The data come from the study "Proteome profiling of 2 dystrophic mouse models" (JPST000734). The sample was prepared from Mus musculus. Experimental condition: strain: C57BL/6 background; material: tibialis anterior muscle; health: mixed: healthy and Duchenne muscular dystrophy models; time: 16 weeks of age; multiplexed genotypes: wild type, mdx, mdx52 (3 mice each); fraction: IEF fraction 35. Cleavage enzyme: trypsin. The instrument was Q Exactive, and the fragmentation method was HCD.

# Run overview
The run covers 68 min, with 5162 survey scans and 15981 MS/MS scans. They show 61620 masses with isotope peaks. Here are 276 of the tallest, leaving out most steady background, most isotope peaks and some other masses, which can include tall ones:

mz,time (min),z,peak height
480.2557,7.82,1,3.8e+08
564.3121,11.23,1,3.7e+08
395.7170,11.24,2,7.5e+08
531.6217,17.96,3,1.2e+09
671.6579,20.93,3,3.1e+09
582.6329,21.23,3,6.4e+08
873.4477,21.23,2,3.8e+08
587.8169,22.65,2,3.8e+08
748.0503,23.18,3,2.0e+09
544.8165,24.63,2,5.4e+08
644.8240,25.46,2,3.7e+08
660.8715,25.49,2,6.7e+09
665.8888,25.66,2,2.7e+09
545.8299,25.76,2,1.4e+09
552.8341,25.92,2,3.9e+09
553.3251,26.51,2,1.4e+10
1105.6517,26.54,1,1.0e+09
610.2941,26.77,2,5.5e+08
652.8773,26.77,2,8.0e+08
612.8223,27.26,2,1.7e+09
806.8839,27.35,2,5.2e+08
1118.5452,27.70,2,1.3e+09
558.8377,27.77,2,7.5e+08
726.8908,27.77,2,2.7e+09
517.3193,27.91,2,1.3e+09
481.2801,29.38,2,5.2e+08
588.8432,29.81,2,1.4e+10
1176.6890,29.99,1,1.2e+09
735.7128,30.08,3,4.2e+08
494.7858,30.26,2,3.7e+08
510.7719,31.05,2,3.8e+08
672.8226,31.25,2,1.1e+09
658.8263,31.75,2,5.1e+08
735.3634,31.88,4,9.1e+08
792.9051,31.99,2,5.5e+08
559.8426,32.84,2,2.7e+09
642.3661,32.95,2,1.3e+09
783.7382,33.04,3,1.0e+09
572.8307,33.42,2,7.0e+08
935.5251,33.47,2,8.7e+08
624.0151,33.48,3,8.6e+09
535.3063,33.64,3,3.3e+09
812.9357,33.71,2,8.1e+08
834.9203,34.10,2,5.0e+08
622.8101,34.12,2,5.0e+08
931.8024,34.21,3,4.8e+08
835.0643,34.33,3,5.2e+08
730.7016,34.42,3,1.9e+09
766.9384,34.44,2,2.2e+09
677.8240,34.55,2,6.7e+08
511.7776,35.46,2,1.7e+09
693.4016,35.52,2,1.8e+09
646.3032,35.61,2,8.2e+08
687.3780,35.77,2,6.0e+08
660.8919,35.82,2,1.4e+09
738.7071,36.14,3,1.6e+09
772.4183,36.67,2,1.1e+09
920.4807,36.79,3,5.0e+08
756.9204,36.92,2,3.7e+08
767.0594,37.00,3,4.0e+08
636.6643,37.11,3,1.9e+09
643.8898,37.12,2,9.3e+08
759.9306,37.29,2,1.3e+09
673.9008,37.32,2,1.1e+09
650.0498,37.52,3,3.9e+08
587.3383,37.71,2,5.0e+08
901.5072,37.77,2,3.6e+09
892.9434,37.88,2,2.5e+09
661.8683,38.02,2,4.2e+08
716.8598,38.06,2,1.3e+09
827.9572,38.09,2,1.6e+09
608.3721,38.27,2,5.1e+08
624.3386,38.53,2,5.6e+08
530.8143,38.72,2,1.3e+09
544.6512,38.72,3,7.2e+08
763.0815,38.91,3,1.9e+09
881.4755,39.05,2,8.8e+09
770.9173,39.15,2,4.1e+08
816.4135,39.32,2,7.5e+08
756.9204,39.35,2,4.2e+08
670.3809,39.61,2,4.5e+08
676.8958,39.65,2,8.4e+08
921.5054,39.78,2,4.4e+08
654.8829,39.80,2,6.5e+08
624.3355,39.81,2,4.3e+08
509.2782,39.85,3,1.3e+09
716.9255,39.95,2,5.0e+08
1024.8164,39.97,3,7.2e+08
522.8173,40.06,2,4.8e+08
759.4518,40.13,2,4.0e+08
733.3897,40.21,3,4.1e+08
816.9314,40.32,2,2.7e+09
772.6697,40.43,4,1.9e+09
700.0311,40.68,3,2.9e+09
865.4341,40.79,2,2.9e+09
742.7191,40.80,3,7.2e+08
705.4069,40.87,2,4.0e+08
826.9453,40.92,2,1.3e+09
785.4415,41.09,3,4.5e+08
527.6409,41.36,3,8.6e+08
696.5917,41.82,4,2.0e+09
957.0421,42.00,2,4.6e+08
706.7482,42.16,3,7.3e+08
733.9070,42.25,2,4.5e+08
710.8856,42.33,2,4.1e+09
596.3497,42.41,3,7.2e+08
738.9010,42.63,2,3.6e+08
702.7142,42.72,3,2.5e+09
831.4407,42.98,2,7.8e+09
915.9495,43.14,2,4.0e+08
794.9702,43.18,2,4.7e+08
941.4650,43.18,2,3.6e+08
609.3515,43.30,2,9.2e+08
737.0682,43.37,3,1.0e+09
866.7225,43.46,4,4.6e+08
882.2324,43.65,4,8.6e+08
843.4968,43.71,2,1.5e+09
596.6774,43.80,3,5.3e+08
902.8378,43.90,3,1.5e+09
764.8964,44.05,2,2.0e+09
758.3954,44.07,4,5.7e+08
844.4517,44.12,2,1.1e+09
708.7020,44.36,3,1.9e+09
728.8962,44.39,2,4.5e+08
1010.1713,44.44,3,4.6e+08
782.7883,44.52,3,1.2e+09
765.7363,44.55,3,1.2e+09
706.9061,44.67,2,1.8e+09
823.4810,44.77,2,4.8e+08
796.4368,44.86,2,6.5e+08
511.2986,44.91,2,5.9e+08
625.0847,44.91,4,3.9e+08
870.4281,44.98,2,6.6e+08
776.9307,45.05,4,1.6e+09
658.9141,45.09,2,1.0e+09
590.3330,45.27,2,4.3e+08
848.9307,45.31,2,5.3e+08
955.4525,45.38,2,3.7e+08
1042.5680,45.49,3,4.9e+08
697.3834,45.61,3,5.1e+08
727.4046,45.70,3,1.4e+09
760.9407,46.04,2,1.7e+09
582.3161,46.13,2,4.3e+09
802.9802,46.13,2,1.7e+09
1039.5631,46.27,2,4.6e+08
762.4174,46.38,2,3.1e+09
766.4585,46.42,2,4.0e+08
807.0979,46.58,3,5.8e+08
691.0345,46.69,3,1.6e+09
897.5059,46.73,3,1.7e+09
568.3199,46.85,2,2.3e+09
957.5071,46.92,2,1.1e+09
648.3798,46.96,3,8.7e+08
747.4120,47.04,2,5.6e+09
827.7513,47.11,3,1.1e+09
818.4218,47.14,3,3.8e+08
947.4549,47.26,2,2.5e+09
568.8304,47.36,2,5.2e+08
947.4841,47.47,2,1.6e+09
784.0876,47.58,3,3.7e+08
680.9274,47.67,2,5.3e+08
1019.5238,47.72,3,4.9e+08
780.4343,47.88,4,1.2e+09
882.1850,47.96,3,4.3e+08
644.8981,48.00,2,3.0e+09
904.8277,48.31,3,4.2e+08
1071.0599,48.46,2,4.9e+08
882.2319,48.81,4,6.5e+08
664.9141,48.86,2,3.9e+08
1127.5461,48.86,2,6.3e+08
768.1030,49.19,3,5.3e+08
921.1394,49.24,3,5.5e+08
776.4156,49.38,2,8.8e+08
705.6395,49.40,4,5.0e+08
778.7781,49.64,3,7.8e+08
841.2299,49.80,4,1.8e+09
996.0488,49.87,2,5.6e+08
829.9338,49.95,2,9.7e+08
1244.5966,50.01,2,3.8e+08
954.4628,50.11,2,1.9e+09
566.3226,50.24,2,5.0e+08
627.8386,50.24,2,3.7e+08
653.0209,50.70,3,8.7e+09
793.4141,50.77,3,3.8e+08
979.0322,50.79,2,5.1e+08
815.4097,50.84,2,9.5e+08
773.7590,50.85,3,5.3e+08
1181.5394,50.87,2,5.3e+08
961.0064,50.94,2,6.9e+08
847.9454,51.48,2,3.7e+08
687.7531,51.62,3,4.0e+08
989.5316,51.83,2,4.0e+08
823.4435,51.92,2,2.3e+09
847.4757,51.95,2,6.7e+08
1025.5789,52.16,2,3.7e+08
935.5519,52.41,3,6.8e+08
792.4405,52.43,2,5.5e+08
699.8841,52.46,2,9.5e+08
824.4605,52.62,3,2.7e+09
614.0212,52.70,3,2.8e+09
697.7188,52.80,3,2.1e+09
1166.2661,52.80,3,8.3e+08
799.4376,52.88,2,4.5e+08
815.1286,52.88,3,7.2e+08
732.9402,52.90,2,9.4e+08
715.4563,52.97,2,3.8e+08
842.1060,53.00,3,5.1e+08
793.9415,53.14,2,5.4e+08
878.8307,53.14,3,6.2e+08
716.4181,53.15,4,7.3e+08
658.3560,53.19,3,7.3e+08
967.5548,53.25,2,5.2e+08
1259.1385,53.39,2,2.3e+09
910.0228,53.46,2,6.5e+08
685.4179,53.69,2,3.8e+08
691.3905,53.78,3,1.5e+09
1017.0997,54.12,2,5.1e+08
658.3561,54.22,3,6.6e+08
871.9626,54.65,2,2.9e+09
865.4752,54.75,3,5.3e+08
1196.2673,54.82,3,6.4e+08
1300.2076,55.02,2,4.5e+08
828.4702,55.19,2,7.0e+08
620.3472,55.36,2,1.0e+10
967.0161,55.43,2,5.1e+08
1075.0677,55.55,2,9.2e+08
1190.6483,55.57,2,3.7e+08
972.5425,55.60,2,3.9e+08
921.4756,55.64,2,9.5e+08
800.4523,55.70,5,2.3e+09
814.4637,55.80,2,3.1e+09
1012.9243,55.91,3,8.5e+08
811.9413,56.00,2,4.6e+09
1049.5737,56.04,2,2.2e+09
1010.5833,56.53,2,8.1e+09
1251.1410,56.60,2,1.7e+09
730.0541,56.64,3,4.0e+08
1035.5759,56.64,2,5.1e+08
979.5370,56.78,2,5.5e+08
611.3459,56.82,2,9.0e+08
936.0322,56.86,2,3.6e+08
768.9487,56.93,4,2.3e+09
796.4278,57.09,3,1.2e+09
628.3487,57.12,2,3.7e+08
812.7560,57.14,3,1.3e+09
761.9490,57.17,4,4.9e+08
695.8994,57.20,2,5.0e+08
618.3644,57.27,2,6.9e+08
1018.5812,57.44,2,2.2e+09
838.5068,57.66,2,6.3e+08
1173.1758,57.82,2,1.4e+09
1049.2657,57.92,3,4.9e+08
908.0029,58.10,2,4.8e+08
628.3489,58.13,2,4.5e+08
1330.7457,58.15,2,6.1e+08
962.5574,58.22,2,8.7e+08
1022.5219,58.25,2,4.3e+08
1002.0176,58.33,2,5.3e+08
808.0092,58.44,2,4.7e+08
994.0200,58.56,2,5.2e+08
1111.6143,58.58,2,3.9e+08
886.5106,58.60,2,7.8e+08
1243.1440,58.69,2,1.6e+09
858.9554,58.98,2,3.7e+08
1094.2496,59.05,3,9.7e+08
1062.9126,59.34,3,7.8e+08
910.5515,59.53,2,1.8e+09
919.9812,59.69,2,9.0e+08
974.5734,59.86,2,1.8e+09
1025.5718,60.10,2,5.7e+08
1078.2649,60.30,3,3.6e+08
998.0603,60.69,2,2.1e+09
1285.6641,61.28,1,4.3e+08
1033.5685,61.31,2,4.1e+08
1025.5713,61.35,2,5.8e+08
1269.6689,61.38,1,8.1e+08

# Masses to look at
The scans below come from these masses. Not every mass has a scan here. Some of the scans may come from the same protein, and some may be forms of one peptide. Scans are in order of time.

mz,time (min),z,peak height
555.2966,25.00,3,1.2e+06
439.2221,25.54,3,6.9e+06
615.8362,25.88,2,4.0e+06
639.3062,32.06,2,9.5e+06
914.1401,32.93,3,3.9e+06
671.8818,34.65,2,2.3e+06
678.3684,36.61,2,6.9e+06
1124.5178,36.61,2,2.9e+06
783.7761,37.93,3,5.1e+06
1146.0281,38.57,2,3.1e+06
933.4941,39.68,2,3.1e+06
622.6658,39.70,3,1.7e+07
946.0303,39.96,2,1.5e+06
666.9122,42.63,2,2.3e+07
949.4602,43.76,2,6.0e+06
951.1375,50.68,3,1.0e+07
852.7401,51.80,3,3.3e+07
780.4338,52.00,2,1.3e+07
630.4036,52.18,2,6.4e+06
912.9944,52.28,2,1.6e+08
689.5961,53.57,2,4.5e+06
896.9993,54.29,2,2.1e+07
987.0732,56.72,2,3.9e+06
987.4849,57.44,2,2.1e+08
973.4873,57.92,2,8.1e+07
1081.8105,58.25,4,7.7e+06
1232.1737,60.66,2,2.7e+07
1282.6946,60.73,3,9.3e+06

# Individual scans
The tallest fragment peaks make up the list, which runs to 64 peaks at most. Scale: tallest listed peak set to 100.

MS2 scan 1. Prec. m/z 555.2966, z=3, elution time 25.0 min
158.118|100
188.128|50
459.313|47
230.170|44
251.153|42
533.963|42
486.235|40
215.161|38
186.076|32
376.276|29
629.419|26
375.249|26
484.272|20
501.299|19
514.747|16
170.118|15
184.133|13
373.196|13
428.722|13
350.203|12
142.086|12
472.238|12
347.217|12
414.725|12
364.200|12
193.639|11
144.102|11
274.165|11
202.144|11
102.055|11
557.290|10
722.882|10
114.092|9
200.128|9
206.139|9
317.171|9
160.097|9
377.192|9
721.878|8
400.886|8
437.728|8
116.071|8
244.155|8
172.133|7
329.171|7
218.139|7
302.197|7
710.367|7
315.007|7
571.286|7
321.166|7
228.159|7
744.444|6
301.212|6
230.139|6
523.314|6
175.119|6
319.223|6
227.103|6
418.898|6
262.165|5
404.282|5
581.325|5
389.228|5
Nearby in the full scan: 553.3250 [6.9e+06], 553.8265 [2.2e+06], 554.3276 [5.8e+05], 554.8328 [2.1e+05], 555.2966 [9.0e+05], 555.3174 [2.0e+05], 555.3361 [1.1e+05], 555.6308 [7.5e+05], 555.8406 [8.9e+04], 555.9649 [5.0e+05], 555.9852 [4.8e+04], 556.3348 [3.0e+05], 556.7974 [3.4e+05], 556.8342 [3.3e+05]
Peptide candidates: {"[TMT6plex]-RDPEEDGLM[Oxidation]K[TMT6plex]": "99%"}
Ions assigned:
y1	376.276
y2	523.314
b1++	193.639
b2	501.299
b2++	251.153
b4++	364.200
b5++	428.722
b6++	486.235
b7++	514.747
b8++	571.286
y2-CH4SO	459.313
y4-CH4SO	629.419
y5-CH4SO	744.444
b2-NH3	484.272
b3-NH3	581.325
b4-NH3	710.367
parent-CH4SO+++	533.963
Imm-E	102.055
tag ion	230.170

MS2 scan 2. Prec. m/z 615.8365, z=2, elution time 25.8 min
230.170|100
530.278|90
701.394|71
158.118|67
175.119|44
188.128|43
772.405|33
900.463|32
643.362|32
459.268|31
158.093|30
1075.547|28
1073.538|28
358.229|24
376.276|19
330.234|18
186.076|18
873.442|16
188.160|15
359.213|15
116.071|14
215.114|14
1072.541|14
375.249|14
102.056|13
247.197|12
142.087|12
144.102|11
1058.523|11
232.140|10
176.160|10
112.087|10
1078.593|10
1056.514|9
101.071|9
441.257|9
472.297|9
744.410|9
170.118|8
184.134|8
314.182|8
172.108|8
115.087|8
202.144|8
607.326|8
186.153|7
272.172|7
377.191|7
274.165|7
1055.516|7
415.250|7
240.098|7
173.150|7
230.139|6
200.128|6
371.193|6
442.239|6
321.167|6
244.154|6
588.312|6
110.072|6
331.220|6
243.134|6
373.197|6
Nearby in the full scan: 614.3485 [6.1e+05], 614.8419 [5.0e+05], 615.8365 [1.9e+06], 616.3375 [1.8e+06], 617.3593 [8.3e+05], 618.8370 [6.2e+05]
Peptide candidates: {"[TMT6plex]-QGDLEQVGR": "99%"}
Ions assigned:
y1	175.119
y2	232.140
y4	459.268
y4++	230.139
y5	588.312
y6	701.394
y8	873.442
b1	358.229
b2	415.250
b3	530.278
b4	643.362
b5	772.405
b6	900.463
y1-NH3	158.093
y2-NH3	215.114
y3-NH3	314.182
y4-H2O	441.257
y4-NH3	442.239
a1	330.234
a5	744.410
parent-NH3++	607.326
internal LE	243.134
internal LEQ	371.193
Imm-Q	101.071
Imm-E	102.056
Imm-R-NH3	112.087
tag ion	230.170

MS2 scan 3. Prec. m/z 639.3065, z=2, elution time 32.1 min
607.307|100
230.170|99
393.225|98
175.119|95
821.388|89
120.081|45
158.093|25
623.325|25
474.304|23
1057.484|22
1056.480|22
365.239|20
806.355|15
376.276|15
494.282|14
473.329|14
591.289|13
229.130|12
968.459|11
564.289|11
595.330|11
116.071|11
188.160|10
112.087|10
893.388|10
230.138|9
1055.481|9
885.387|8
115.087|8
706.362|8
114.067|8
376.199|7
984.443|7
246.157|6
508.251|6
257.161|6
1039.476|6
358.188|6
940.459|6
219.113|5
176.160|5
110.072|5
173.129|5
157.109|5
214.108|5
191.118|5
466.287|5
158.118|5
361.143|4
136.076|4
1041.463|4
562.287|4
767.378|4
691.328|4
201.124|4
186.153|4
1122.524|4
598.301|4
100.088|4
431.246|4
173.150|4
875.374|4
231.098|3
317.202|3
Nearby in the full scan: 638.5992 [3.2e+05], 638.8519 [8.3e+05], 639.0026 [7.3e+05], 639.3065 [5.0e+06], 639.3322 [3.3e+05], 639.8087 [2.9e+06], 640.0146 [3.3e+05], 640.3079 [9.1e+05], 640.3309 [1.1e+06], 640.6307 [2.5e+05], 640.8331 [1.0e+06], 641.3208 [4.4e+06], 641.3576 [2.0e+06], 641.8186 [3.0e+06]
Peptide candidates: {"[TMT6plex]-YTEM[Oxidation]DFAR": "99%"}
Ions assigned:
y1	175.119
y2	246.157
y3	393.225
y4	508.251
b2	494.282
b3	623.325
b5	885.387
y1-H2O	157.109
y1-NH3	158.093
y2-NH3	229.130
y3-NH3	376.199
y5-CH4SO	591.289
b4-CH4SO	706.362
b5-CH4SO	821.388
b6-CH4SO	968.459
a1	365.239
a2	466.287
a3	595.330
parent-CH4SO++	607.307
Imm-R-NH3	112.087
Imm-F	120.081
Imm-Y	136.076
tag ion	230.170

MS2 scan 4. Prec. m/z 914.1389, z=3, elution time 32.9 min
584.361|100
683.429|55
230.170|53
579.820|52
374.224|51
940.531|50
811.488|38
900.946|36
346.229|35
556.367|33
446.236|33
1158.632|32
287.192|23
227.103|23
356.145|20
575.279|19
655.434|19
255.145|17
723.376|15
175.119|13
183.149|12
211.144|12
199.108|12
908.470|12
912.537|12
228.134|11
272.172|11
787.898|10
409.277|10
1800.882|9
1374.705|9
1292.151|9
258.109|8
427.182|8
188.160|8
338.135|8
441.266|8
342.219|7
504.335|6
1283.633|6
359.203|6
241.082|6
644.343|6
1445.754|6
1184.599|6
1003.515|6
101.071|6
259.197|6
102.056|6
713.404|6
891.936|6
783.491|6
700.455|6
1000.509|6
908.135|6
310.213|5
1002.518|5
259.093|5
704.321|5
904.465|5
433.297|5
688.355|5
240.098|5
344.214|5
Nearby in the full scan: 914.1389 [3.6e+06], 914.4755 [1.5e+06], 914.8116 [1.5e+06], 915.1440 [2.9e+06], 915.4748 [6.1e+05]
Peptide candidates: {"[TMT6plex]-GSPIVQEPEEASEPK[TMT6plex]EESSPR": "99%"}
Ions assigned:
y1	175.119
y2	272.172
y3	359.203
y4	446.236
y5	575.279
y6	704.321
y8	1158.632
y8++	579.820
y9++	644.343
y10	1374.705
y11	1445.754
y11++	723.376
y12++	787.898
y14	1800.882
y14++	900.946
b1	287.192
b2	374.224
b4	584.361
b5	683.429
b6	811.488
b7	940.531
y2-NH3	255.145
y14-H2O++	891.936
a1	259.197
a2	346.229
a4	556.367
a5	655.434
a6	783.491
a7	912.537
parent-H2O+++	908.135
parent-NH3+++	908.470
internal PI-CO	183.149
internal EP-CO	199.108
internal PI	211.144
internal EP	227.103
internal VQ	228.134
internal QE-H2O	240.098
internal EE-H2O	241.082
internal QE	258.109
internal EE	259.093
internal PIV	310.213
internal EPE-H2O	338.135
internal EPE	356.145
internal PEEA	427.182
internal EPK[TMT6plex]E	713.404
Imm-Q	101.071
Imm-E	102.056
tag ion	230.170

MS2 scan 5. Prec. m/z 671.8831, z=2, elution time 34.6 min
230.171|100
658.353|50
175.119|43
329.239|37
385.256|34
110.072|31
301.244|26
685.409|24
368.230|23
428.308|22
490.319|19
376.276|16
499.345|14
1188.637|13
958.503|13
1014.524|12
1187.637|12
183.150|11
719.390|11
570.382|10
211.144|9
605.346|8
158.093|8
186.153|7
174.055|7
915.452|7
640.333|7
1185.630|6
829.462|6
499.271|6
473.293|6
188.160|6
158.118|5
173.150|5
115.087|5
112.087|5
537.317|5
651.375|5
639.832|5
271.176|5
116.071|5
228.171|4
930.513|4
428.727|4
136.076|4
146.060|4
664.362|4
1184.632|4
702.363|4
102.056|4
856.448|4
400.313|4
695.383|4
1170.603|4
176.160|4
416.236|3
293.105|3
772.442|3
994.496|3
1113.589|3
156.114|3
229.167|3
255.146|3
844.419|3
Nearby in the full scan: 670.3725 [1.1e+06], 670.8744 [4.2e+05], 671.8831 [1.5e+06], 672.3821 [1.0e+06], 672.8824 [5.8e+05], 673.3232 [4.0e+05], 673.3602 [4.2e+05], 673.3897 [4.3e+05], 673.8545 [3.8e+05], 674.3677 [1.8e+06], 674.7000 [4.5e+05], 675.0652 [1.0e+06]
Peptide candidates: {"[TMT6plex]-VVAADSGEPLR": "99%"}
Ions assigned:
y1	175.119
y3	385.256
y6	658.353
y8	844.419
y9	915.452
y10	1014.524
b1	329.239
b2	428.308
b3	499.345
b4	570.382
b5	685.409
b6	772.442
b7	829.462
b8	958.503
y1-NH3	158.093
y2-NH3	271.176
y3-NH3	368.230
a1	301.244
a2	400.313
a8	930.513
internal PL-CO	183.150
internal PL	211.144
Imm-E	102.056
Imm-R-NH3	112.087
tag ion	230.171

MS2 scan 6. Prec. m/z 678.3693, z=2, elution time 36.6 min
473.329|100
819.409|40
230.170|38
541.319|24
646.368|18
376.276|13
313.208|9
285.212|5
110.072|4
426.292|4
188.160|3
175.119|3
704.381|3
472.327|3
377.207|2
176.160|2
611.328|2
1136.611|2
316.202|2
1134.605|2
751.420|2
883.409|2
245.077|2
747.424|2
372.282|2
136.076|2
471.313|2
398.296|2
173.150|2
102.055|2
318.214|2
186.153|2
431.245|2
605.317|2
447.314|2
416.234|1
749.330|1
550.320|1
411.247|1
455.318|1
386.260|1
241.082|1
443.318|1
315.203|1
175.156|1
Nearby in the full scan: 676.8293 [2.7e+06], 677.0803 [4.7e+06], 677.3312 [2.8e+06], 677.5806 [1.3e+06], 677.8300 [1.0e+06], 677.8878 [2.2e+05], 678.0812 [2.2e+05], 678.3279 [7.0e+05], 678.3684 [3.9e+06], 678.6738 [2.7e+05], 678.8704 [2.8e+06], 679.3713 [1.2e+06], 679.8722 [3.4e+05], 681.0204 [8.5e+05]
Peptide candidates: {"[TMT6plex]-M[Oxidation]LDYDPK[TMT6plex]": "98%"}
Ions assigned:
y1	376.276
y2	473.329
y4	751.420
b1	377.207
b3	605.317
b5	883.409
y2-H2O	455.318
b2-CH4SO	426.292
b3-CH4SO	541.319
b4-CH4SO	704.381
b5-CH4SO	819.409
parent-CH4SO++	646.368
Imm-Y	136.076
tag ion	230.170

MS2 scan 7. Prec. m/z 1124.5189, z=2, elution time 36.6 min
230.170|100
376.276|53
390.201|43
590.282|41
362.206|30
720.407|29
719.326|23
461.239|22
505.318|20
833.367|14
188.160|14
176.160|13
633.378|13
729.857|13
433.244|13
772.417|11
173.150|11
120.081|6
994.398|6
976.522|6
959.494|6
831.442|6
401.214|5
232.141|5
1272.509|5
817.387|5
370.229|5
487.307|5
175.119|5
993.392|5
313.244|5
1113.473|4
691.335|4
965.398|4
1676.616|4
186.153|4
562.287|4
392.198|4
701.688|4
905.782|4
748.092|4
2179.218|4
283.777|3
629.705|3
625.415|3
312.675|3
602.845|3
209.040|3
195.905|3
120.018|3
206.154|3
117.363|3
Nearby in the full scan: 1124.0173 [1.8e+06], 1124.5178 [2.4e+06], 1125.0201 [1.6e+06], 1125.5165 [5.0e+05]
Peptide candidates: {"[TMT6plex]-C[Carbamidomethyl]AEENC[Carbamidomethyl]FMQQSQEK[TMT6plex] as its M+1 isotope": "99%"}
Ions assigned:
y1	376.276
y2	505.318
y3	633.378
y4	720.407
y6	976.522
b1	390.201
b2	461.239
b3	590.282
b4	719.326
b5	833.367
b6	993.392
y2-H2O	487.307
y5-NH3	831.442
y6-NH3	959.494
a1	362.206
a2	433.244
a3	562.287
a6	965.398
Imm-F	120.081
tag ion	230.170
b6 iso1	994.398

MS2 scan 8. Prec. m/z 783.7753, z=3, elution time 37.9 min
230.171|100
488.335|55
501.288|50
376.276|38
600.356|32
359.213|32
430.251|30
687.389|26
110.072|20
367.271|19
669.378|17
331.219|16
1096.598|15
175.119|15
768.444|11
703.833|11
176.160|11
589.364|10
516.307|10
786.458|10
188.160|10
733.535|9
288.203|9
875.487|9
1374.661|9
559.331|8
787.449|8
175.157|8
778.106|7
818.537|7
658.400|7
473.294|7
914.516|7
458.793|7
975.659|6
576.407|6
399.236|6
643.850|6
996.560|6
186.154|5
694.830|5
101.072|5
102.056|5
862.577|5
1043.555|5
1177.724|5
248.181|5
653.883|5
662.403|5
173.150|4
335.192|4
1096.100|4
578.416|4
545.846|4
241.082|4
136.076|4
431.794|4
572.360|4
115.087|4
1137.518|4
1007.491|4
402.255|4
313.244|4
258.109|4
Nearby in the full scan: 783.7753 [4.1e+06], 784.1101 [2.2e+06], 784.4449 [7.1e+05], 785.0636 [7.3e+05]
Peptide candidates: {"[TMT6plex]-EAAVSVQEESDLEK[TMT6plex]K[TMT6plex]": "99%"}
Ions assigned:
y1	376.276
y2	733.535
y2++	367.271
y3	862.577
y3++	431.794
y4	975.659
y4++	488.335
y5++	545.846
y6	1177.724
y6++	589.364
y7++	653.883
y11++	875.487
b1	359.213
b2	430.251
b3	501.288
b4	600.356
b5	687.389
b6	786.458
b7	914.516
b8	1043.555
b11	1374.661
b5-H2O	669.378
b6-H2O	768.444
a1	331.219
a2	402.255
a3	473.294
a4	572.360
parent-NH3+++	778.106
internal QE	258.109
Imm-Q	101.072
Imm-E	102.056
tag ion	230.171

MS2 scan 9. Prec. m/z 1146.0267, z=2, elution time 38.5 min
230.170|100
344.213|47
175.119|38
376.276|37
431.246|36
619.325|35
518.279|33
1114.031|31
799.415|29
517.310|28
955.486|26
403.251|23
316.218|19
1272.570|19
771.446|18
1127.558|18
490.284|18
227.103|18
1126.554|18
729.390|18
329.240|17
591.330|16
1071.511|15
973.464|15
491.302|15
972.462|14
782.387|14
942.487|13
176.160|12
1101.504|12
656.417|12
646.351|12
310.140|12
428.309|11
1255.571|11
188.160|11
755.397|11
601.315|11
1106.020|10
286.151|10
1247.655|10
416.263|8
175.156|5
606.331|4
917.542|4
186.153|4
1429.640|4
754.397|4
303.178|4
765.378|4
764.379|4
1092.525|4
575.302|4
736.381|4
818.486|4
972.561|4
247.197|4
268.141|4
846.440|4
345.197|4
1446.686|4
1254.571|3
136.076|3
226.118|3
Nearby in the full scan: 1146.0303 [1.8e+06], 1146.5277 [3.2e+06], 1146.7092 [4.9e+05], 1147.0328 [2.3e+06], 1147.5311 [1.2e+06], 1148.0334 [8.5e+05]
Peptide candidates: {"[TMT6plex]-NSSTYW[Trp->Kynurenin]EGNPEM[Oxidation]ETLQR": "75%", "[TMT6plex]-NSSTYW[Trp->Kynurenin]EGNP[Oxidation]EMETLQR": "15%"}
Ions assigned (first sequence):
y1	175.119
y2	303.178
y3	416.263
y4	517.310
y5	646.351
b1	344.213
b2	431.246
b3	518.279
b4	619.325
b5	782.387
b6	972.462
b7	1101.504
b9	1272.570
y2-NH3	286.151
y6-CH4SO	729.390
y8-CH4SO	955.486
y10-CH4SO	1126.554
b4-H2O	601.315
b5-H2O	764.379
b9-H2O	1254.571
a1	316.218
a2	403.251
a3	490.284
a4	591.330
a5	754.397
parent-CH4SO++	1114.031
internal PE	227.103
Imm-Y	136.076
tag ion	230.170
b6 iso1	973.464
y10-CH4SO iso1	1127.558

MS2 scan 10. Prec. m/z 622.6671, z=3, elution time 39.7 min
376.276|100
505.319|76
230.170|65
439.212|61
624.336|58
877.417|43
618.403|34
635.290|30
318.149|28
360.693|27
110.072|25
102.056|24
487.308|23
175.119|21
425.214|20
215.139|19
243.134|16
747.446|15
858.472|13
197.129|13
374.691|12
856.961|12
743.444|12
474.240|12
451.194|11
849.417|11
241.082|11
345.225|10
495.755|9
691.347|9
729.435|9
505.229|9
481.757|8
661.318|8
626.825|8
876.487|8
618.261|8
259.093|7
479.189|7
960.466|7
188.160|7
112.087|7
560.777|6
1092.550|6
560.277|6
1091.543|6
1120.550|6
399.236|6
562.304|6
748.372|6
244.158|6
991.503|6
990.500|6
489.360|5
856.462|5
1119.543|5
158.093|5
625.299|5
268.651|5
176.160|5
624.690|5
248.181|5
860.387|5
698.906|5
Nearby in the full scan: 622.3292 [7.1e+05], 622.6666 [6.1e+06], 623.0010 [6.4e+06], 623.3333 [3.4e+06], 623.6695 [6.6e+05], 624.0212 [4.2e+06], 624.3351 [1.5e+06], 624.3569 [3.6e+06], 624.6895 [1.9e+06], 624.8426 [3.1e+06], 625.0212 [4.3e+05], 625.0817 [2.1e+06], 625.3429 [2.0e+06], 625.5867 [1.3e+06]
Peptide candidates: {"[TMT6plex]-C[Carbamidomethyl]MVEQIEEEIK[TMT6plex]": "95%"}
Ions assigned:
y1	376.276
y2	489.360
y3	618.403
y4	747.446
y5	876.487
b5	877.417
b6	990.500
b7	1119.543
y4-H2O	729.435
y5-H2O	858.472
b5-NH3	860.387
a5	849.417
a7	1091.543
Imm-E	102.056
tag ion	230.170
b6 iso1	991.503
a7 iso1	1092.550
b7 iso1	1120.550

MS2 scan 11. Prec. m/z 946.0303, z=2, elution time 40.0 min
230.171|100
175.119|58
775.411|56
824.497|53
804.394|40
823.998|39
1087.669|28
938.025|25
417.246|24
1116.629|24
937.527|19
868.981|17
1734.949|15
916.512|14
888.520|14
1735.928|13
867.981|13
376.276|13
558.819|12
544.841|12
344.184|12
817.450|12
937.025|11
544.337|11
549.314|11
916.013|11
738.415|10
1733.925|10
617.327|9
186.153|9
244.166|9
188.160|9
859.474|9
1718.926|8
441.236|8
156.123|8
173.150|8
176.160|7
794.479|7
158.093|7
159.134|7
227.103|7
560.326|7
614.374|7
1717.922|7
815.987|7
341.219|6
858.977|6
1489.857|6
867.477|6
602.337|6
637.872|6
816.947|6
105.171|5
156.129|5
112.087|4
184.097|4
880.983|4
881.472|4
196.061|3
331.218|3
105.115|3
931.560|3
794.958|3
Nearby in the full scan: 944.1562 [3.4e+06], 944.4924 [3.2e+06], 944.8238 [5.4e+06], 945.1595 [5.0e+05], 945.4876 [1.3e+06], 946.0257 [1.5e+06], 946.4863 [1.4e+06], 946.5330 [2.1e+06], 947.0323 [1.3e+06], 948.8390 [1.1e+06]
Peptide candidates: {"[Acetyl]-SDK[TMT6plex]SDLK[TMT6plex]AELER": "99%"}
Ions assigned:
y1	175.119
y3	417.246
y5	617.327
y7	1087.669
y7++	544.337
y10++	823.998
b3	602.337
b5	804.394
b7++	637.872
b11++	858.977
y1-NH3	158.093
parent-H2O++	937.025
parent-NH3++	937.527
internal DK[TMT6plex]S	560.326
Imm-R-NH3	112.087
tag ion	230.171
y7++ iso1	544.841
y10++ iso1	824.497
b11++ iso1	859.474
parent-NH3++ iso1	938.025

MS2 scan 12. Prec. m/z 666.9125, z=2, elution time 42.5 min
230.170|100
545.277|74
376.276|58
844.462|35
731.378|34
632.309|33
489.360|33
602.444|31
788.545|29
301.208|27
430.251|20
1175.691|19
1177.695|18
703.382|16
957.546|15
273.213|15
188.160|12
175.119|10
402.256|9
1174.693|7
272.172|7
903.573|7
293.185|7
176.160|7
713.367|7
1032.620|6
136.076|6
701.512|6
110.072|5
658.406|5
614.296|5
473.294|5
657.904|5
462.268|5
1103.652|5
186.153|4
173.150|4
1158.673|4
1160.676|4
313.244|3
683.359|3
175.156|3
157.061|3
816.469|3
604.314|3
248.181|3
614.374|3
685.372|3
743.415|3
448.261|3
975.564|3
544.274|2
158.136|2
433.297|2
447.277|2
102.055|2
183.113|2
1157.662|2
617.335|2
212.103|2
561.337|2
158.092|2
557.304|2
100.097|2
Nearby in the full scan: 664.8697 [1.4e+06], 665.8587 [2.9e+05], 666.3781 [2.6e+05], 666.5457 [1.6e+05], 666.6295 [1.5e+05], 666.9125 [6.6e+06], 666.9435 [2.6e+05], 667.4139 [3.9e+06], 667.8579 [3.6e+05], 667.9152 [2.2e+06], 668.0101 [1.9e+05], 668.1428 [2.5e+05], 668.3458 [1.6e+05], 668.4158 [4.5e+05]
Peptide candidates: {"[TMT6plex]-AEDSVLLK[TMT6plex]": "99%"}
Ions assigned:
y1	376.276
y2	489.360
y3	602.444
y4	701.512
y5	788.545
y6	903.573
y7	1032.620
b1	301.208
b2	430.251
b3	545.277
b4	632.309
b5	731.378
b6	844.462
b7	957.546
b4-H2O	614.296
b5-H2O	713.367
a1	273.213
a2	402.256
a4	604.314
a5	703.382
a6	816.469
parent-H2O++	657.904
Imm-E	102.055
tag ion	230.170
parent-H2O++ iso1	658.406

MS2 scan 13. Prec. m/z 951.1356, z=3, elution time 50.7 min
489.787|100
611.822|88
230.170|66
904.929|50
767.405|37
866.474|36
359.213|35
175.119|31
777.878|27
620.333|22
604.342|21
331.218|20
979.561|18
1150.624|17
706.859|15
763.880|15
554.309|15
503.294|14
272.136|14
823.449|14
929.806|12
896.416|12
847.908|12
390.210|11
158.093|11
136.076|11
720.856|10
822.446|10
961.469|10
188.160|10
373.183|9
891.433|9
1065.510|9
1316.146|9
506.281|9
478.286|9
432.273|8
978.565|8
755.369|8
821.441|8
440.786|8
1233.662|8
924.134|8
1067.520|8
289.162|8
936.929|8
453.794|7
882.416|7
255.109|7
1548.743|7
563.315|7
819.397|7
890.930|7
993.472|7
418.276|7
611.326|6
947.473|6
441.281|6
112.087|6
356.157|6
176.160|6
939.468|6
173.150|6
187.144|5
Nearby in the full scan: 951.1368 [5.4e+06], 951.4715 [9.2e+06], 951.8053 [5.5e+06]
Peptide candidates: {"[TMT6plex]-EFK[TMT6plex]DEDW[Dioxidation]NM[Oxidation]GNIVYTLTNR": "90%"}
Ions assigned:
y1	175.119
y2	289.162
y3	390.210
y4	503.294
y5	604.342
y6	767.405
y7	866.474
y8	979.561
y10	1150.624
b1	359.213
b2	506.281
b3++	432.273
b4	978.565
b4++	489.787
b5++	554.309
b6++	611.822
b7++	720.856
b8++	777.878
b11++	936.929
b12++	993.472
y1-NH3	158.093
y2-NH3	272.136
y3-NH3	373.183
y11-CH4SO	1233.662
a1	331.218
a2	478.286
parent-CH4SO+++	929.806
Imm-R-NH3	112.087
Imm-Y	136.076
tag ion	230.170

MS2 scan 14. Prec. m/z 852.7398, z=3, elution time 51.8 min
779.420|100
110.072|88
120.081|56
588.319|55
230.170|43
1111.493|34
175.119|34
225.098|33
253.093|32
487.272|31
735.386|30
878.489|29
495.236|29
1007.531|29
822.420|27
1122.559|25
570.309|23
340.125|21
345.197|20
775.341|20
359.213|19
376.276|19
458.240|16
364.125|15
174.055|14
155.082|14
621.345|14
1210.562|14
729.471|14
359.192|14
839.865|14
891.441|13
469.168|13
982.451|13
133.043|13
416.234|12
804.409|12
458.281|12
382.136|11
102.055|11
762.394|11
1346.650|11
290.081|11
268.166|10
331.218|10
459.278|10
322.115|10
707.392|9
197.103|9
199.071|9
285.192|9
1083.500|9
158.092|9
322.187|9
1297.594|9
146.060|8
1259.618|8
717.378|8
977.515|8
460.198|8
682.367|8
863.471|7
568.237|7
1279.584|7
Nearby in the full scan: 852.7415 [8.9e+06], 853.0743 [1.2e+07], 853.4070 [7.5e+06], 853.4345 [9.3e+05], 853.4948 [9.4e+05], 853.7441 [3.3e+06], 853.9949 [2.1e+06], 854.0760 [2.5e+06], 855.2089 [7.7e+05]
Peptide candidates: {"[TMT6plex]-EGATFSC[Carbamidomethyl]EVSHDEVPGLW[Trp->Kynurenin]FR": "90%"}
Ions assigned:
y1	175.119
y2	322.187
y5	682.367
y6	779.420
y7	878.489
y8	1007.531
y9	1122.559
y10	1259.618
y11	1346.650
b1	359.213
b2	416.234
b3	487.272
b4	588.319
b5	735.386
b6	822.420
b7	982.451
b8	1111.493
b9	1210.562
b10	1297.594
b12++	775.341
b13++	839.865
y1-NH3	158.092
y3-NH3	495.236
y6-NH3	762.394
b4-H2O	570.309
b5-H2O	717.378
b6-H2O	804.409
b10-H2O	1279.584
a1	331.218
a3	459.278
a5	707.392
a8	1083.500
internal PG	155.082
internal SH-CO	197.103
internal SH	225.098
internal HD	253.093
internal PGL	268.166
internal C[Carbamidomethyl]E	290.081
internal SHD-H2O	322.115
internal SHD	340.125
internal HDE-H2O	364.125
internal HDE	382.136
internal PGLW[Trp->Kynurenin]	458.240
internal SHDE	469.168
Imm-E	102.055
Imm-H	110.072
Imm-F	120.081
Imm-C(cam)	133.043
tag ion	230.170

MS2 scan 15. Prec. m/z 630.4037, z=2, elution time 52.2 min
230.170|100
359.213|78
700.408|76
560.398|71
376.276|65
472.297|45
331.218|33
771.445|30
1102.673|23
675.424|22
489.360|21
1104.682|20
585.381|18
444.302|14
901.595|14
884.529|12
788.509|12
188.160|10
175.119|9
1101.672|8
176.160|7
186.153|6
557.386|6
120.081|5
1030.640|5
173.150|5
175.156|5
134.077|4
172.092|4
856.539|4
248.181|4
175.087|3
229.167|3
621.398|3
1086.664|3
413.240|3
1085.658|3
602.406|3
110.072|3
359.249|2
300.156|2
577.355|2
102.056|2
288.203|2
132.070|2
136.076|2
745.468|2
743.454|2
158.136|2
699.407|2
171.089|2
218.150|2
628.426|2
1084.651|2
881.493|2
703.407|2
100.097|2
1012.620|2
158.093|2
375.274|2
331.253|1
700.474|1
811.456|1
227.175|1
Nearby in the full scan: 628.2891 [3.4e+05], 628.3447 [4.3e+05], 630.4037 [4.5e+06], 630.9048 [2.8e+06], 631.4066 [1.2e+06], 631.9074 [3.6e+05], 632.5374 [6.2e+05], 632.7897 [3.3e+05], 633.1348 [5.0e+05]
Peptide candidates: {"[TMT6plex]-ELLDALK[TMT6plex]": "99%"}
Ions assigned:
y1	376.276
y2	489.360
y3	560.398
y4	675.424
y5	788.509
y6	901.595
b1	359.213
b2	472.297
b3	585.381
b4	700.408
b5	771.445
b6	884.529
y1-NH3	359.249
a1	331.218
a2	444.302
a3	557.386
a5	743.454
a6	856.539
parent-H2O++	621.398
internal LL	227.175
internal LDA	300.156
internal LLDA	413.240
Imm-E	102.056
tag ion	230.170

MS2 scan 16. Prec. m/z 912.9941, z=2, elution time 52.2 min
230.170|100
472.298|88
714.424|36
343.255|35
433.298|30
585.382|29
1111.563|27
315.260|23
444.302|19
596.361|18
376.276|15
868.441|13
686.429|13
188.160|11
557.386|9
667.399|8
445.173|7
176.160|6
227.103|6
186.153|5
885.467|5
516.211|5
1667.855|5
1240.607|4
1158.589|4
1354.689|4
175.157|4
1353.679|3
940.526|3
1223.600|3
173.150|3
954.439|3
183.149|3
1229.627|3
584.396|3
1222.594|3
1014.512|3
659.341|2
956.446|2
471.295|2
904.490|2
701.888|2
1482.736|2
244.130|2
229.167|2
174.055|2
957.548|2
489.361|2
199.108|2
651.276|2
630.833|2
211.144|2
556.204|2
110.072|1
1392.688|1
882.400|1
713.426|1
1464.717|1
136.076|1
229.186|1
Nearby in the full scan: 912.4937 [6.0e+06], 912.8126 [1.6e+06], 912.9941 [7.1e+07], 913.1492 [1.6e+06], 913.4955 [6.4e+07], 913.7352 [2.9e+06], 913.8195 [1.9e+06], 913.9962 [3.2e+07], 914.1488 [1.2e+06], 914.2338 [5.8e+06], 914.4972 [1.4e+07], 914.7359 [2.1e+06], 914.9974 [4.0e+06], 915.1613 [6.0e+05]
Peptide candidates: {"[TMT6plex]-LEIEPEW[Dioxidation]AYGK[TMT6plex]": "90%"}
Ions assigned:
y1	376.276
y2	433.298
y3	596.361
y4	667.399
y5	885.467
y6	1014.512
y7	1111.563
y8	1240.607
y9	1353.679
y10	1482.736
b1	343.255
b2	472.298
b3	585.382
b4	714.424
b6	940.526
b7	1158.589
b8	1229.627
b9	1392.688
y5-NH3	868.441
y8-H2O	1222.594
y10-H2O	1464.717
a1	315.260
a2	444.302
a3	557.386
a4	686.429
internal EP-CO	199.108
internal EP	227.103
internal PEW[Dioxidation]	445.173
internal PEW[Dioxidation]A	516.211
Imm-Y	136.076
tag ion	230.170
y8-H2O iso1	1223.600
y9 iso1	1354.689

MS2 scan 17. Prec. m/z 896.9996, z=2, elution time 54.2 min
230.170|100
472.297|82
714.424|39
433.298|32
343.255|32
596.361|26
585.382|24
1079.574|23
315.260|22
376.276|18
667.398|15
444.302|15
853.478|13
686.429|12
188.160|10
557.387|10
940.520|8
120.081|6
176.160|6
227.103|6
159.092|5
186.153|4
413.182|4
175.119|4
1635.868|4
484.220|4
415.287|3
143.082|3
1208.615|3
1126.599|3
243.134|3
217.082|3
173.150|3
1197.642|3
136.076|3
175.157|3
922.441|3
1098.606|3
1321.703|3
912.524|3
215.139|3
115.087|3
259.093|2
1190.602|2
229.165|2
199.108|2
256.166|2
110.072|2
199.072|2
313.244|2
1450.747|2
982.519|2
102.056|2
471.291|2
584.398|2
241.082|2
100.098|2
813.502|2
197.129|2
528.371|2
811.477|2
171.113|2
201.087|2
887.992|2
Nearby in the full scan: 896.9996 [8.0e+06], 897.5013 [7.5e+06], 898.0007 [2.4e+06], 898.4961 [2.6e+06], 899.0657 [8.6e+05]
Relative to scan 16, this peptide measures about 31.99 Da lighter. Recurring here: scan 16's b2, b3, b4, b6, y1, y2, y3 and y4. Shifted by that mass: scan 16's b7 to 1126.599, b8 to 1197.642, y5 to 853.478, y6 to 982.519, y7 to 1079.574.
Peptide candidates: {"[TMT6plex]-LEIEPEWAYGK[TMT6plex]": "99%"}
Ions assigned:
y1	376.276
y2	433.298
y3	596.361
y4	667.398
y5	853.478
y6	982.519
y7	1079.574
y8	1208.615
y9	1321.703
y10	1450.747
b1	343.255
b2	472.297
b3	585.382
b4	714.424
b5	811.477
b6	940.520
b7	1126.599
b8	1197.642
y2-H2O	415.287
y8-H2O	1190.602
a1	315.260
a2	444.302
a3	557.387
a4	686.429
a6	912.524
a7	1098.606
parent-H2O++	887.992
internal EP-CO	199.108
internal EI-CO	215.139
internal EP	227.103
internal EI	243.134
internal PEW	413.182
internal PEWA	484.220
Imm-E	102.056
Imm-Y	136.076
Imm-W	159.092
tag ion	230.170

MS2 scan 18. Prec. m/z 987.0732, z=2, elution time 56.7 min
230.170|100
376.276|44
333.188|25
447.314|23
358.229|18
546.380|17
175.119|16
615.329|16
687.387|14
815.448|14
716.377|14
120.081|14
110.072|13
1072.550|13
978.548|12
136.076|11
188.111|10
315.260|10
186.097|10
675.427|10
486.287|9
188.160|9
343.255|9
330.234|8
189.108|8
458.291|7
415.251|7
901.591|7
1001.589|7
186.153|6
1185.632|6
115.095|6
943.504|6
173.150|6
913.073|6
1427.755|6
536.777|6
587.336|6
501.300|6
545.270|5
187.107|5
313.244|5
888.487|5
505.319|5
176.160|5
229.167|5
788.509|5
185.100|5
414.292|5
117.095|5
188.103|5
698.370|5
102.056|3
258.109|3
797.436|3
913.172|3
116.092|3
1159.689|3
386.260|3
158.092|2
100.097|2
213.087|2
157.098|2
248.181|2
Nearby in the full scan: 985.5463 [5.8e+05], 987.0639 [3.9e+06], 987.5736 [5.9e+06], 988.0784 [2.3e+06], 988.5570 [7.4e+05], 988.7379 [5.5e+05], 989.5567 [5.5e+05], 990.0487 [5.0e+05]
Peptide candidates: {"[TMT6plex]-QGAETVQELLEVAK[TMT6plex]": "99%"}
Ions assigned:
y1	376.276
y2	447.314
y3	546.380
y4	675.427
y5	788.509
y6	901.591
b1	358.229
b2	415.251
b3	486.287
b4	615.329
b5	716.377
b6	815.448
b7	943.504
b8	1072.550
b9	1185.632
b11	1427.755
b5-H2O	698.370
b6-H2O	797.436
a1	330.234
a3	458.291
a4	587.336
parent-NH3++	978.548
internal GAE	258.109
Imm-E	102.056
tag ion	230.170

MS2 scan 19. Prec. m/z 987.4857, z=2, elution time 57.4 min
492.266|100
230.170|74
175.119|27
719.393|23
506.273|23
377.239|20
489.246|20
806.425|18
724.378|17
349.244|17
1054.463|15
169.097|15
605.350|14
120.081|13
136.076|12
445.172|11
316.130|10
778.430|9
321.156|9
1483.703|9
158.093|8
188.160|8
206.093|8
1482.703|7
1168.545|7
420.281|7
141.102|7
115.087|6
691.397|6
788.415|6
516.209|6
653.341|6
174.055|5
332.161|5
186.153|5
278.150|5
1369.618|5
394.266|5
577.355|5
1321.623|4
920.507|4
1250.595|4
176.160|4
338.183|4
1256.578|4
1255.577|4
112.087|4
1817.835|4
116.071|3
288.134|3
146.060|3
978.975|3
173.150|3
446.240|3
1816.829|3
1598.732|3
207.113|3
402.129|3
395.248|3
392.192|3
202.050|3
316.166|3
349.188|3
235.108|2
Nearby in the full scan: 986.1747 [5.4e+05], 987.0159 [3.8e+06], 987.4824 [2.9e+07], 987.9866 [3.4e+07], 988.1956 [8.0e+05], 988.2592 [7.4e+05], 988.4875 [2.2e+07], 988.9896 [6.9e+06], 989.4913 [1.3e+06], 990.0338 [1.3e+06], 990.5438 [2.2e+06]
Peptide candidates: {"[TMT6plex]-FDLNSPW[Dioxidation]EAFPAYR": "85%"}
Ions assigned:
y1	175.119
y2	338.183
y4	506.273
y5	653.341
y6	724.378
y9	1168.545
y10	1255.577
y11	1369.618
y12	1482.703
b1	377.239
b2	492.266
b3	605.350
b4	719.393
b5	806.425
b8	1250.595
b9	1321.623
y1-NH3	158.093
y2-NH3	321.156
y3-NH3	392.192
y4-NH3	489.246
y8-NH3	1054.463
b5-H2O	788.415
a1	349.244
a3	577.355
a4	691.397
a5	778.430
parent-NH3++	978.975
internal PA-CO	141.102
internal PA	169.097
internal AY-CO	207.113
internal AY	235.108
internal PW[Dioxidation]-CO	288.134
internal PW[Dioxidation]	316.130
internal AFP	316.166
internal PAY	332.161
internal PW[Dioxidation]E	445.172
internal PW[Dioxidation]EA	516.209
Imm-R-NH3	112.087
Imm-F	120.081
Imm-Y	136.076
tag ion	230.170
y10 iso1	1256.578
y12 iso1	1483.703

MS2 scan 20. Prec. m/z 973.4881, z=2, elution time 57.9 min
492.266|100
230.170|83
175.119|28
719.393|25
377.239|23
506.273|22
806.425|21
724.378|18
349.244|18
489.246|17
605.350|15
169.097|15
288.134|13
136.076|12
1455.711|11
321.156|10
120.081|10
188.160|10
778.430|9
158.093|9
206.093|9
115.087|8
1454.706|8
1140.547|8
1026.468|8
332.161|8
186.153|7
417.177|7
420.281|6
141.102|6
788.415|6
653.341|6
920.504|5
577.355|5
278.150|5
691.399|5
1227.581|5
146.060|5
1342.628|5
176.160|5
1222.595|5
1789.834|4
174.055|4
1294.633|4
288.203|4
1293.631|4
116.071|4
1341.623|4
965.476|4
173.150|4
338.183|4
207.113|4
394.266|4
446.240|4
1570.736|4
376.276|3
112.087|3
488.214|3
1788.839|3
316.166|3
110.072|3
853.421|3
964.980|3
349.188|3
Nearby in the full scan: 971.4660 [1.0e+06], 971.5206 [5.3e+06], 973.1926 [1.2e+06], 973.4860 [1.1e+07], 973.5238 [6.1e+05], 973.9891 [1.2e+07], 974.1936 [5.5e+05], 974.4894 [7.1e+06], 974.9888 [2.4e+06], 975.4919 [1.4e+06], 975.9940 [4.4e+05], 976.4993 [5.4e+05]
Compared with scan 19, the neutral mass is about 28.00 Da lighter. Shared peaks include that scan's b3, b4, b5, y1, y2, y4, y5 and y6. Moved by the same mass: that scan's b8 to 1222.595, b9 to 1293.631, y9 to 1140.547, y10 to 1227.581, y11 to 1341.623.
Peptide candidates: {"[TMT6plex]-FDLNSPW[Trp->Kynurenin]EAFPAYR": "90%"}
Ions assigned:
y1	175.119
y2	338.183
y4	506.273
y5	653.341
y6	724.378
y7	853.421
y9	1140.547
y10	1227.581
y11	1341.623
y12	1454.706
b1	377.239
b2	492.266
b3	605.350
b4	719.393
b5	806.425
b8	1222.595
b9	1293.631
y1-NH3	158.093
y2-NH3	321.156
y4-NH3	489.246
y8-NH3	1026.468
b5-H2O	788.415
a1	349.244
a3	577.355
a4	691.399
a5	778.430
parent-NH3++	964.980
internal PA-CO	141.102
internal PA	169.097
internal PW[Trp->Kynurenin]	288.134
internal AFP	316.166
internal PAY	332.161
internal PW[Trp->Kynurenin]E	417.177
internal PW[Trp->Kynurenin]EA	488.214
Imm-R-NH3	112.087
Imm-F	120.081
Imm-Y	136.076
tag ion	230.170
parent-NH3++ iso1	965.476
b9 iso1	1294.633
y11 iso1	1342.628
y12 iso1	1455.711

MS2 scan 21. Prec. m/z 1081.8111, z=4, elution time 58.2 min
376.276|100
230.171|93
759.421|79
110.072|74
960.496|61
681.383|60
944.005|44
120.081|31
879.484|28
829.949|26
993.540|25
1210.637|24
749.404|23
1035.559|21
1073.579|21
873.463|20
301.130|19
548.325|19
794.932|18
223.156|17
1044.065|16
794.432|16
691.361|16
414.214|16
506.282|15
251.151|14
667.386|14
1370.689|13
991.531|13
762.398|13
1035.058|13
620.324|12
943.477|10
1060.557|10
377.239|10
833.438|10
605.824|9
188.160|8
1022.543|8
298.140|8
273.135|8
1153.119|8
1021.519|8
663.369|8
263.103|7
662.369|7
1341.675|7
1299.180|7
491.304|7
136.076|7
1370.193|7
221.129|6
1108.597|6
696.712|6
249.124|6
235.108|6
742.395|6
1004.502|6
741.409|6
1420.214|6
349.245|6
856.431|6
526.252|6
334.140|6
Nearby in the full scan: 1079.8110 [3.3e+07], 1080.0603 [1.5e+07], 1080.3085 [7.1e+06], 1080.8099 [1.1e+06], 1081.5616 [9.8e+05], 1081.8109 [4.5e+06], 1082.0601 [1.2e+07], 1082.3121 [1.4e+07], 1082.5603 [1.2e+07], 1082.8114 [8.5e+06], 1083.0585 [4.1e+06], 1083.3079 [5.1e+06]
Peptide candidates: {"[TMT6plex]-FENAAAGNK[TMT6plex]PEAVEVTFADFDGVLYHISNPNGDK[TMT6plex]": "99%"}
Ions assigned:
y1	376.276
y2	491.304
y3	548.325
y4	662.369
y5	759.421
y6	873.463
y7	960.496
y8	1073.579
y9	1210.637
y9++	605.824
y21+++	856.431
b1	377.239
b2	506.282
b3	620.324
b4	691.361
b5	762.398
b6	833.438
b8	1004.502
b9++	681.383
b11++	794.432
b12++	829.949
b13++	879.484
b14++	944.005
b15++	993.540
b16++	1044.065
b18++	1153.119
b21++	1341.675
b22++	1370.193
y5-H2O	741.409
y5-NH3	742.395
y7-NH3	943.477
b16-H2O++	1035.058
b16-NH3++	1035.559
b17-H2O++	1108.597
a1	349.245
a4	663.369
internal TF-CO	221.129
internal HI-CO	223.156
internal DF-CO	235.108
internal TF	249.124
internal HI	251.151
internal DF	263.103
internal YH-CO	273.135
internal PEA	298.140
internal YH	301.130
internal FAD	334.140
internal LYH	414.214
internal PEAVE	526.252
Imm-H	110.072
Imm-F	120.081
Imm-Y	136.076
tag ion	230.171
b11++ iso1	794.932
b22++ iso1	1370.689

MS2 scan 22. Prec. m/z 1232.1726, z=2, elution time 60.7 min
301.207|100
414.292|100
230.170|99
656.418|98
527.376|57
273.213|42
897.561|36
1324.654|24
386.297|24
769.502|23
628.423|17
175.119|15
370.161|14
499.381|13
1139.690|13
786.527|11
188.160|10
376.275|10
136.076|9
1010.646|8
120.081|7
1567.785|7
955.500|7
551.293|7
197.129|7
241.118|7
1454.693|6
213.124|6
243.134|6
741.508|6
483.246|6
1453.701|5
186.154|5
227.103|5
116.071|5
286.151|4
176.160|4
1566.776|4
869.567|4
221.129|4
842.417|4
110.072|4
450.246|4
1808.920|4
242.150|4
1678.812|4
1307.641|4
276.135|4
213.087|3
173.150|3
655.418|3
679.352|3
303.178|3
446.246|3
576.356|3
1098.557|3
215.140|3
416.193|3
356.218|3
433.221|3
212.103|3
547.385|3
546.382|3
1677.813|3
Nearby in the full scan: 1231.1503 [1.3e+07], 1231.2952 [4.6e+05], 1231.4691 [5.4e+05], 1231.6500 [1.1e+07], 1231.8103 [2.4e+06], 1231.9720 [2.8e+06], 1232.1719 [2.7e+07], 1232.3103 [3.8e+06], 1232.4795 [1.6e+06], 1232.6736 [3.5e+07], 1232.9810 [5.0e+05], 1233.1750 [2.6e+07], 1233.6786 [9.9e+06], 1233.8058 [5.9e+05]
Peptide candidates: {"[TMT6plex]-ALLELQLEPEE[Methyl]LYQTFQR": "45%", "[TMT6plex]-ALLELQLEPEE[Methyl]IYQTFQR": "45%"}
Ions assigned (first sequence):
y1	175.119
y2	303.178
y3	450.246
y4	551.293
y5	679.352
y6	842.417
y7	955.500
y8	1098.557
y10	1324.654
y11	1453.701
y12	1566.776
b1	301.207
b2	414.292
b3	527.376
b4	656.418
b5	769.502
b6	897.561
b7	1010.646
b8	1139.690
y2-NH3	286.151
y3-NH3	433.221
y13-NH3	1677.813
a1	273.213
a2	386.297
a3	499.381
a4	628.423
a5	741.508
a6	869.567
internal LE-CO	215.140
internal EP	227.103
internal LQ	242.150
internal LE	243.134
internal FQ	276.135
internal LLE	356.218
internal PEE[Methyl]	370.161
internal PEE[Methyl]L	483.246
Imm-F	120.081
Imm-Y	136.076
tag ion	230.170
y11 iso1	1454.693
y12 iso1	1567.785
y13-NH3 iso1	1678.812

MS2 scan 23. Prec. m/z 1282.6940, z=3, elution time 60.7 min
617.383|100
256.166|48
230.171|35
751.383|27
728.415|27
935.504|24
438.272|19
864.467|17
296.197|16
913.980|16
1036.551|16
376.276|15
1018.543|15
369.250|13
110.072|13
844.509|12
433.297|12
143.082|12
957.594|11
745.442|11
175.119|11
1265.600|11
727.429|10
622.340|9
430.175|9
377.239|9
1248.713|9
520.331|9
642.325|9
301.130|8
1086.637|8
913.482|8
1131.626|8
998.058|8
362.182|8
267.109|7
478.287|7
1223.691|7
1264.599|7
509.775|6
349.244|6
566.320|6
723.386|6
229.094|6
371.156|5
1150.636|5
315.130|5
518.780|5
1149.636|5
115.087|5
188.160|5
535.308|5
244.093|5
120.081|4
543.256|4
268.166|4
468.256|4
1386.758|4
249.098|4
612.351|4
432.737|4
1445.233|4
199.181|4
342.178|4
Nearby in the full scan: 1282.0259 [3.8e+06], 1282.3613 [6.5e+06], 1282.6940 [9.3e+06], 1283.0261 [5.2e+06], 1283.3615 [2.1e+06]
Peptide candidates: {"[TMT6plex]-FTGSELATLVNNLNDAQDIIVYHELVQPSGK[TMT6plex] as its M+2 isotope": "95%"}
Ions assigned:
y1	376.276
y2	433.297
y3	520.331
y4	617.383
y5	745.442
y6	844.509
y7	957.594
y8	1086.637
y9	1223.691
y9++	612.351
y10	1386.758
b1	377.239
b2	478.287
b3	535.308
b4	622.340
b5	751.383
b6	864.467
b7	935.504
b8	1036.551
b9	1149.636
b10	1248.713
y5-H2O	727.429
y5-NH3	728.415
b8-H2O	1018.543
b9-H2O	1131.626
a1	349.244
a5	723.386
internal NN	229.094
internal QD	244.093
internal HE-H2O	249.098
internal HE	267.109
internal YH	301.130
internal DAQ	315.130
internal NNL	342.178
internal YHE	430.175
internal LVQP	438.272
internal YHEL	543.256
Imm-H	110.072
Imm-F	120.081
tag ion	230.171
b9 iso1	1150.636

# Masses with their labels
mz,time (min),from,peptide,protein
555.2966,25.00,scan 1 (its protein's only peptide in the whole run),[TMT6plex]-RDPEEDGLM[Oxidation]K[TMT6plex],Stag2 (rests on one peptide)
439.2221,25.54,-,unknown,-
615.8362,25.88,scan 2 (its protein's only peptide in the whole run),[TMT6plex]-QGDLEQVGR,Ppp1r27 (rests on one peptide)
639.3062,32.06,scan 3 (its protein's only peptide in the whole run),[TMT6plex]-YTEM[Oxidation]DFAR,Mrto4 (rests on one peptide)
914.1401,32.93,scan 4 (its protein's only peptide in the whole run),[TMT6plex]-GSPIVQEPEEASEPK[TMT6plex]EESSPR,Ank2 (rests on one peptide)
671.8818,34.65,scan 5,[TMT6plex]-VVAADSGEPLR,Cilp2
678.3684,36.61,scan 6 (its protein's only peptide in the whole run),[TMT6plex]-M[Oxidation]LDYDPK[TMT6plex],Dyrk1a (rests on one peptide)
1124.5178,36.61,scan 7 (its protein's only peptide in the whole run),[TMT6plex]-C[Carbamidomethyl]AEENC[Carbamidomethyl]FMQQSQEK[TMT6plex] as its M+1 isotope,C3 (rests on one peptide)
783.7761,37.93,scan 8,[TMT6plex]-EAAVSVQEESDLEK[TMT6plex]K[TMT6plex],Dync1i2
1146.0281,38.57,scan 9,[TMT6plex]-NSSTYW[Trp->Kynurenin]EGNPEM[Oxidation]ETLQR (site uncertain),Tars3
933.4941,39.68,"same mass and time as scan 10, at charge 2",[TMT6plex]-C[Carbamidomethyl]MVEQIEEEIK[TMT6plex],Tars3
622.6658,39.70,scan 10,[TMT6plex]-C[Carbamidomethyl]MVEQIEEEIK[TMT6plex],Tars3
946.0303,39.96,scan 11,[Acetyl]-SDK[TMT6plex]SDLK[TMT6plex]AELER,Dync1i2 (or a close relative)
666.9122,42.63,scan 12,[TMT6plex]-AEDSVLLK[TMT6plex],Hook3
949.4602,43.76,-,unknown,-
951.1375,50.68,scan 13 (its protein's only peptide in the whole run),[TMT6plex]-EFK[TMT6plex]DEDW[Dioxidation]NM[Oxidation]GNIVYTLTNR,Gbe1 (rests on one peptide)
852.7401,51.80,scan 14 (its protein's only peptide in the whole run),[TMT6plex]-EGATFSC[Carbamidomethyl]EVSHDEVPGLW[Trp->Kynurenin]FR,Obscn (rests on one peptide)
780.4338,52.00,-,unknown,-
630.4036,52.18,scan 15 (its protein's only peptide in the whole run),[TMT6plex]-ELLDALK[TMT6plex],Map3k4 (rests on one peptide)
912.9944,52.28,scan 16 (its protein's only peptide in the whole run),[TMT6plex]-LEIEPEW[Dioxidation]AYGK[TMT6plex],Fkbp3 (rests on one peptide)
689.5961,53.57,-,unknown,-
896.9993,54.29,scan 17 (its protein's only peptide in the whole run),[TMT6plex]-LEIEPEWAYGK[TMT6plex],Fkbp3 (rests on one peptide)
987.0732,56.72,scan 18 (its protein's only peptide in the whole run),[TMT6plex]-QGAETVQELLEVAK[TMT6plex],Entpd5 (rests on one peptide)
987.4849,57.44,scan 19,[TMT6plex]-FDLNSPW[Dioxidation]EAFPAYR,Ndufs3
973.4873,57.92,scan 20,[TMT6plex]-FDLNSPW[Trp->Kynurenin]EAFPAYR,Ndufs3
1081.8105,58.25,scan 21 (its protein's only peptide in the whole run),[TMT6plex]-FENAAAGNK[TMT6plex]PEAVEVTFADFDGVLYHISNPNGDK[TMT6plex],Arpc2 (rests on one peptide)
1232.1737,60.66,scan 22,[TMT6plex]-ALLELQLEPEE[Methyl]LYQTFQR (I or L uncertain),Eef2
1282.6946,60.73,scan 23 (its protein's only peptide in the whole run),[TMT6plex]-FTGSELATLVNNLNDAQDIIVYHELVQPSGK[TMT6plex] as its M+2 isotope,Vldlr (rests on one peptide)

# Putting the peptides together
- Scans 8 and 11: 2 peptides of Cytoplasmic dynein 1 intermediate chain 2 (Dync1i2, O88487). These scans cover residues 2-13 and 42-56 of its 612 residues. 1 of the peptides could also come from a close relative.
- Scans 9 and 10: 2 peptides of Threonine--tRNA ligase 2, cytoplasmic (Tars3, Q8BLY2). These scans cover residues 347-363 and 534-544 of its 790 residues.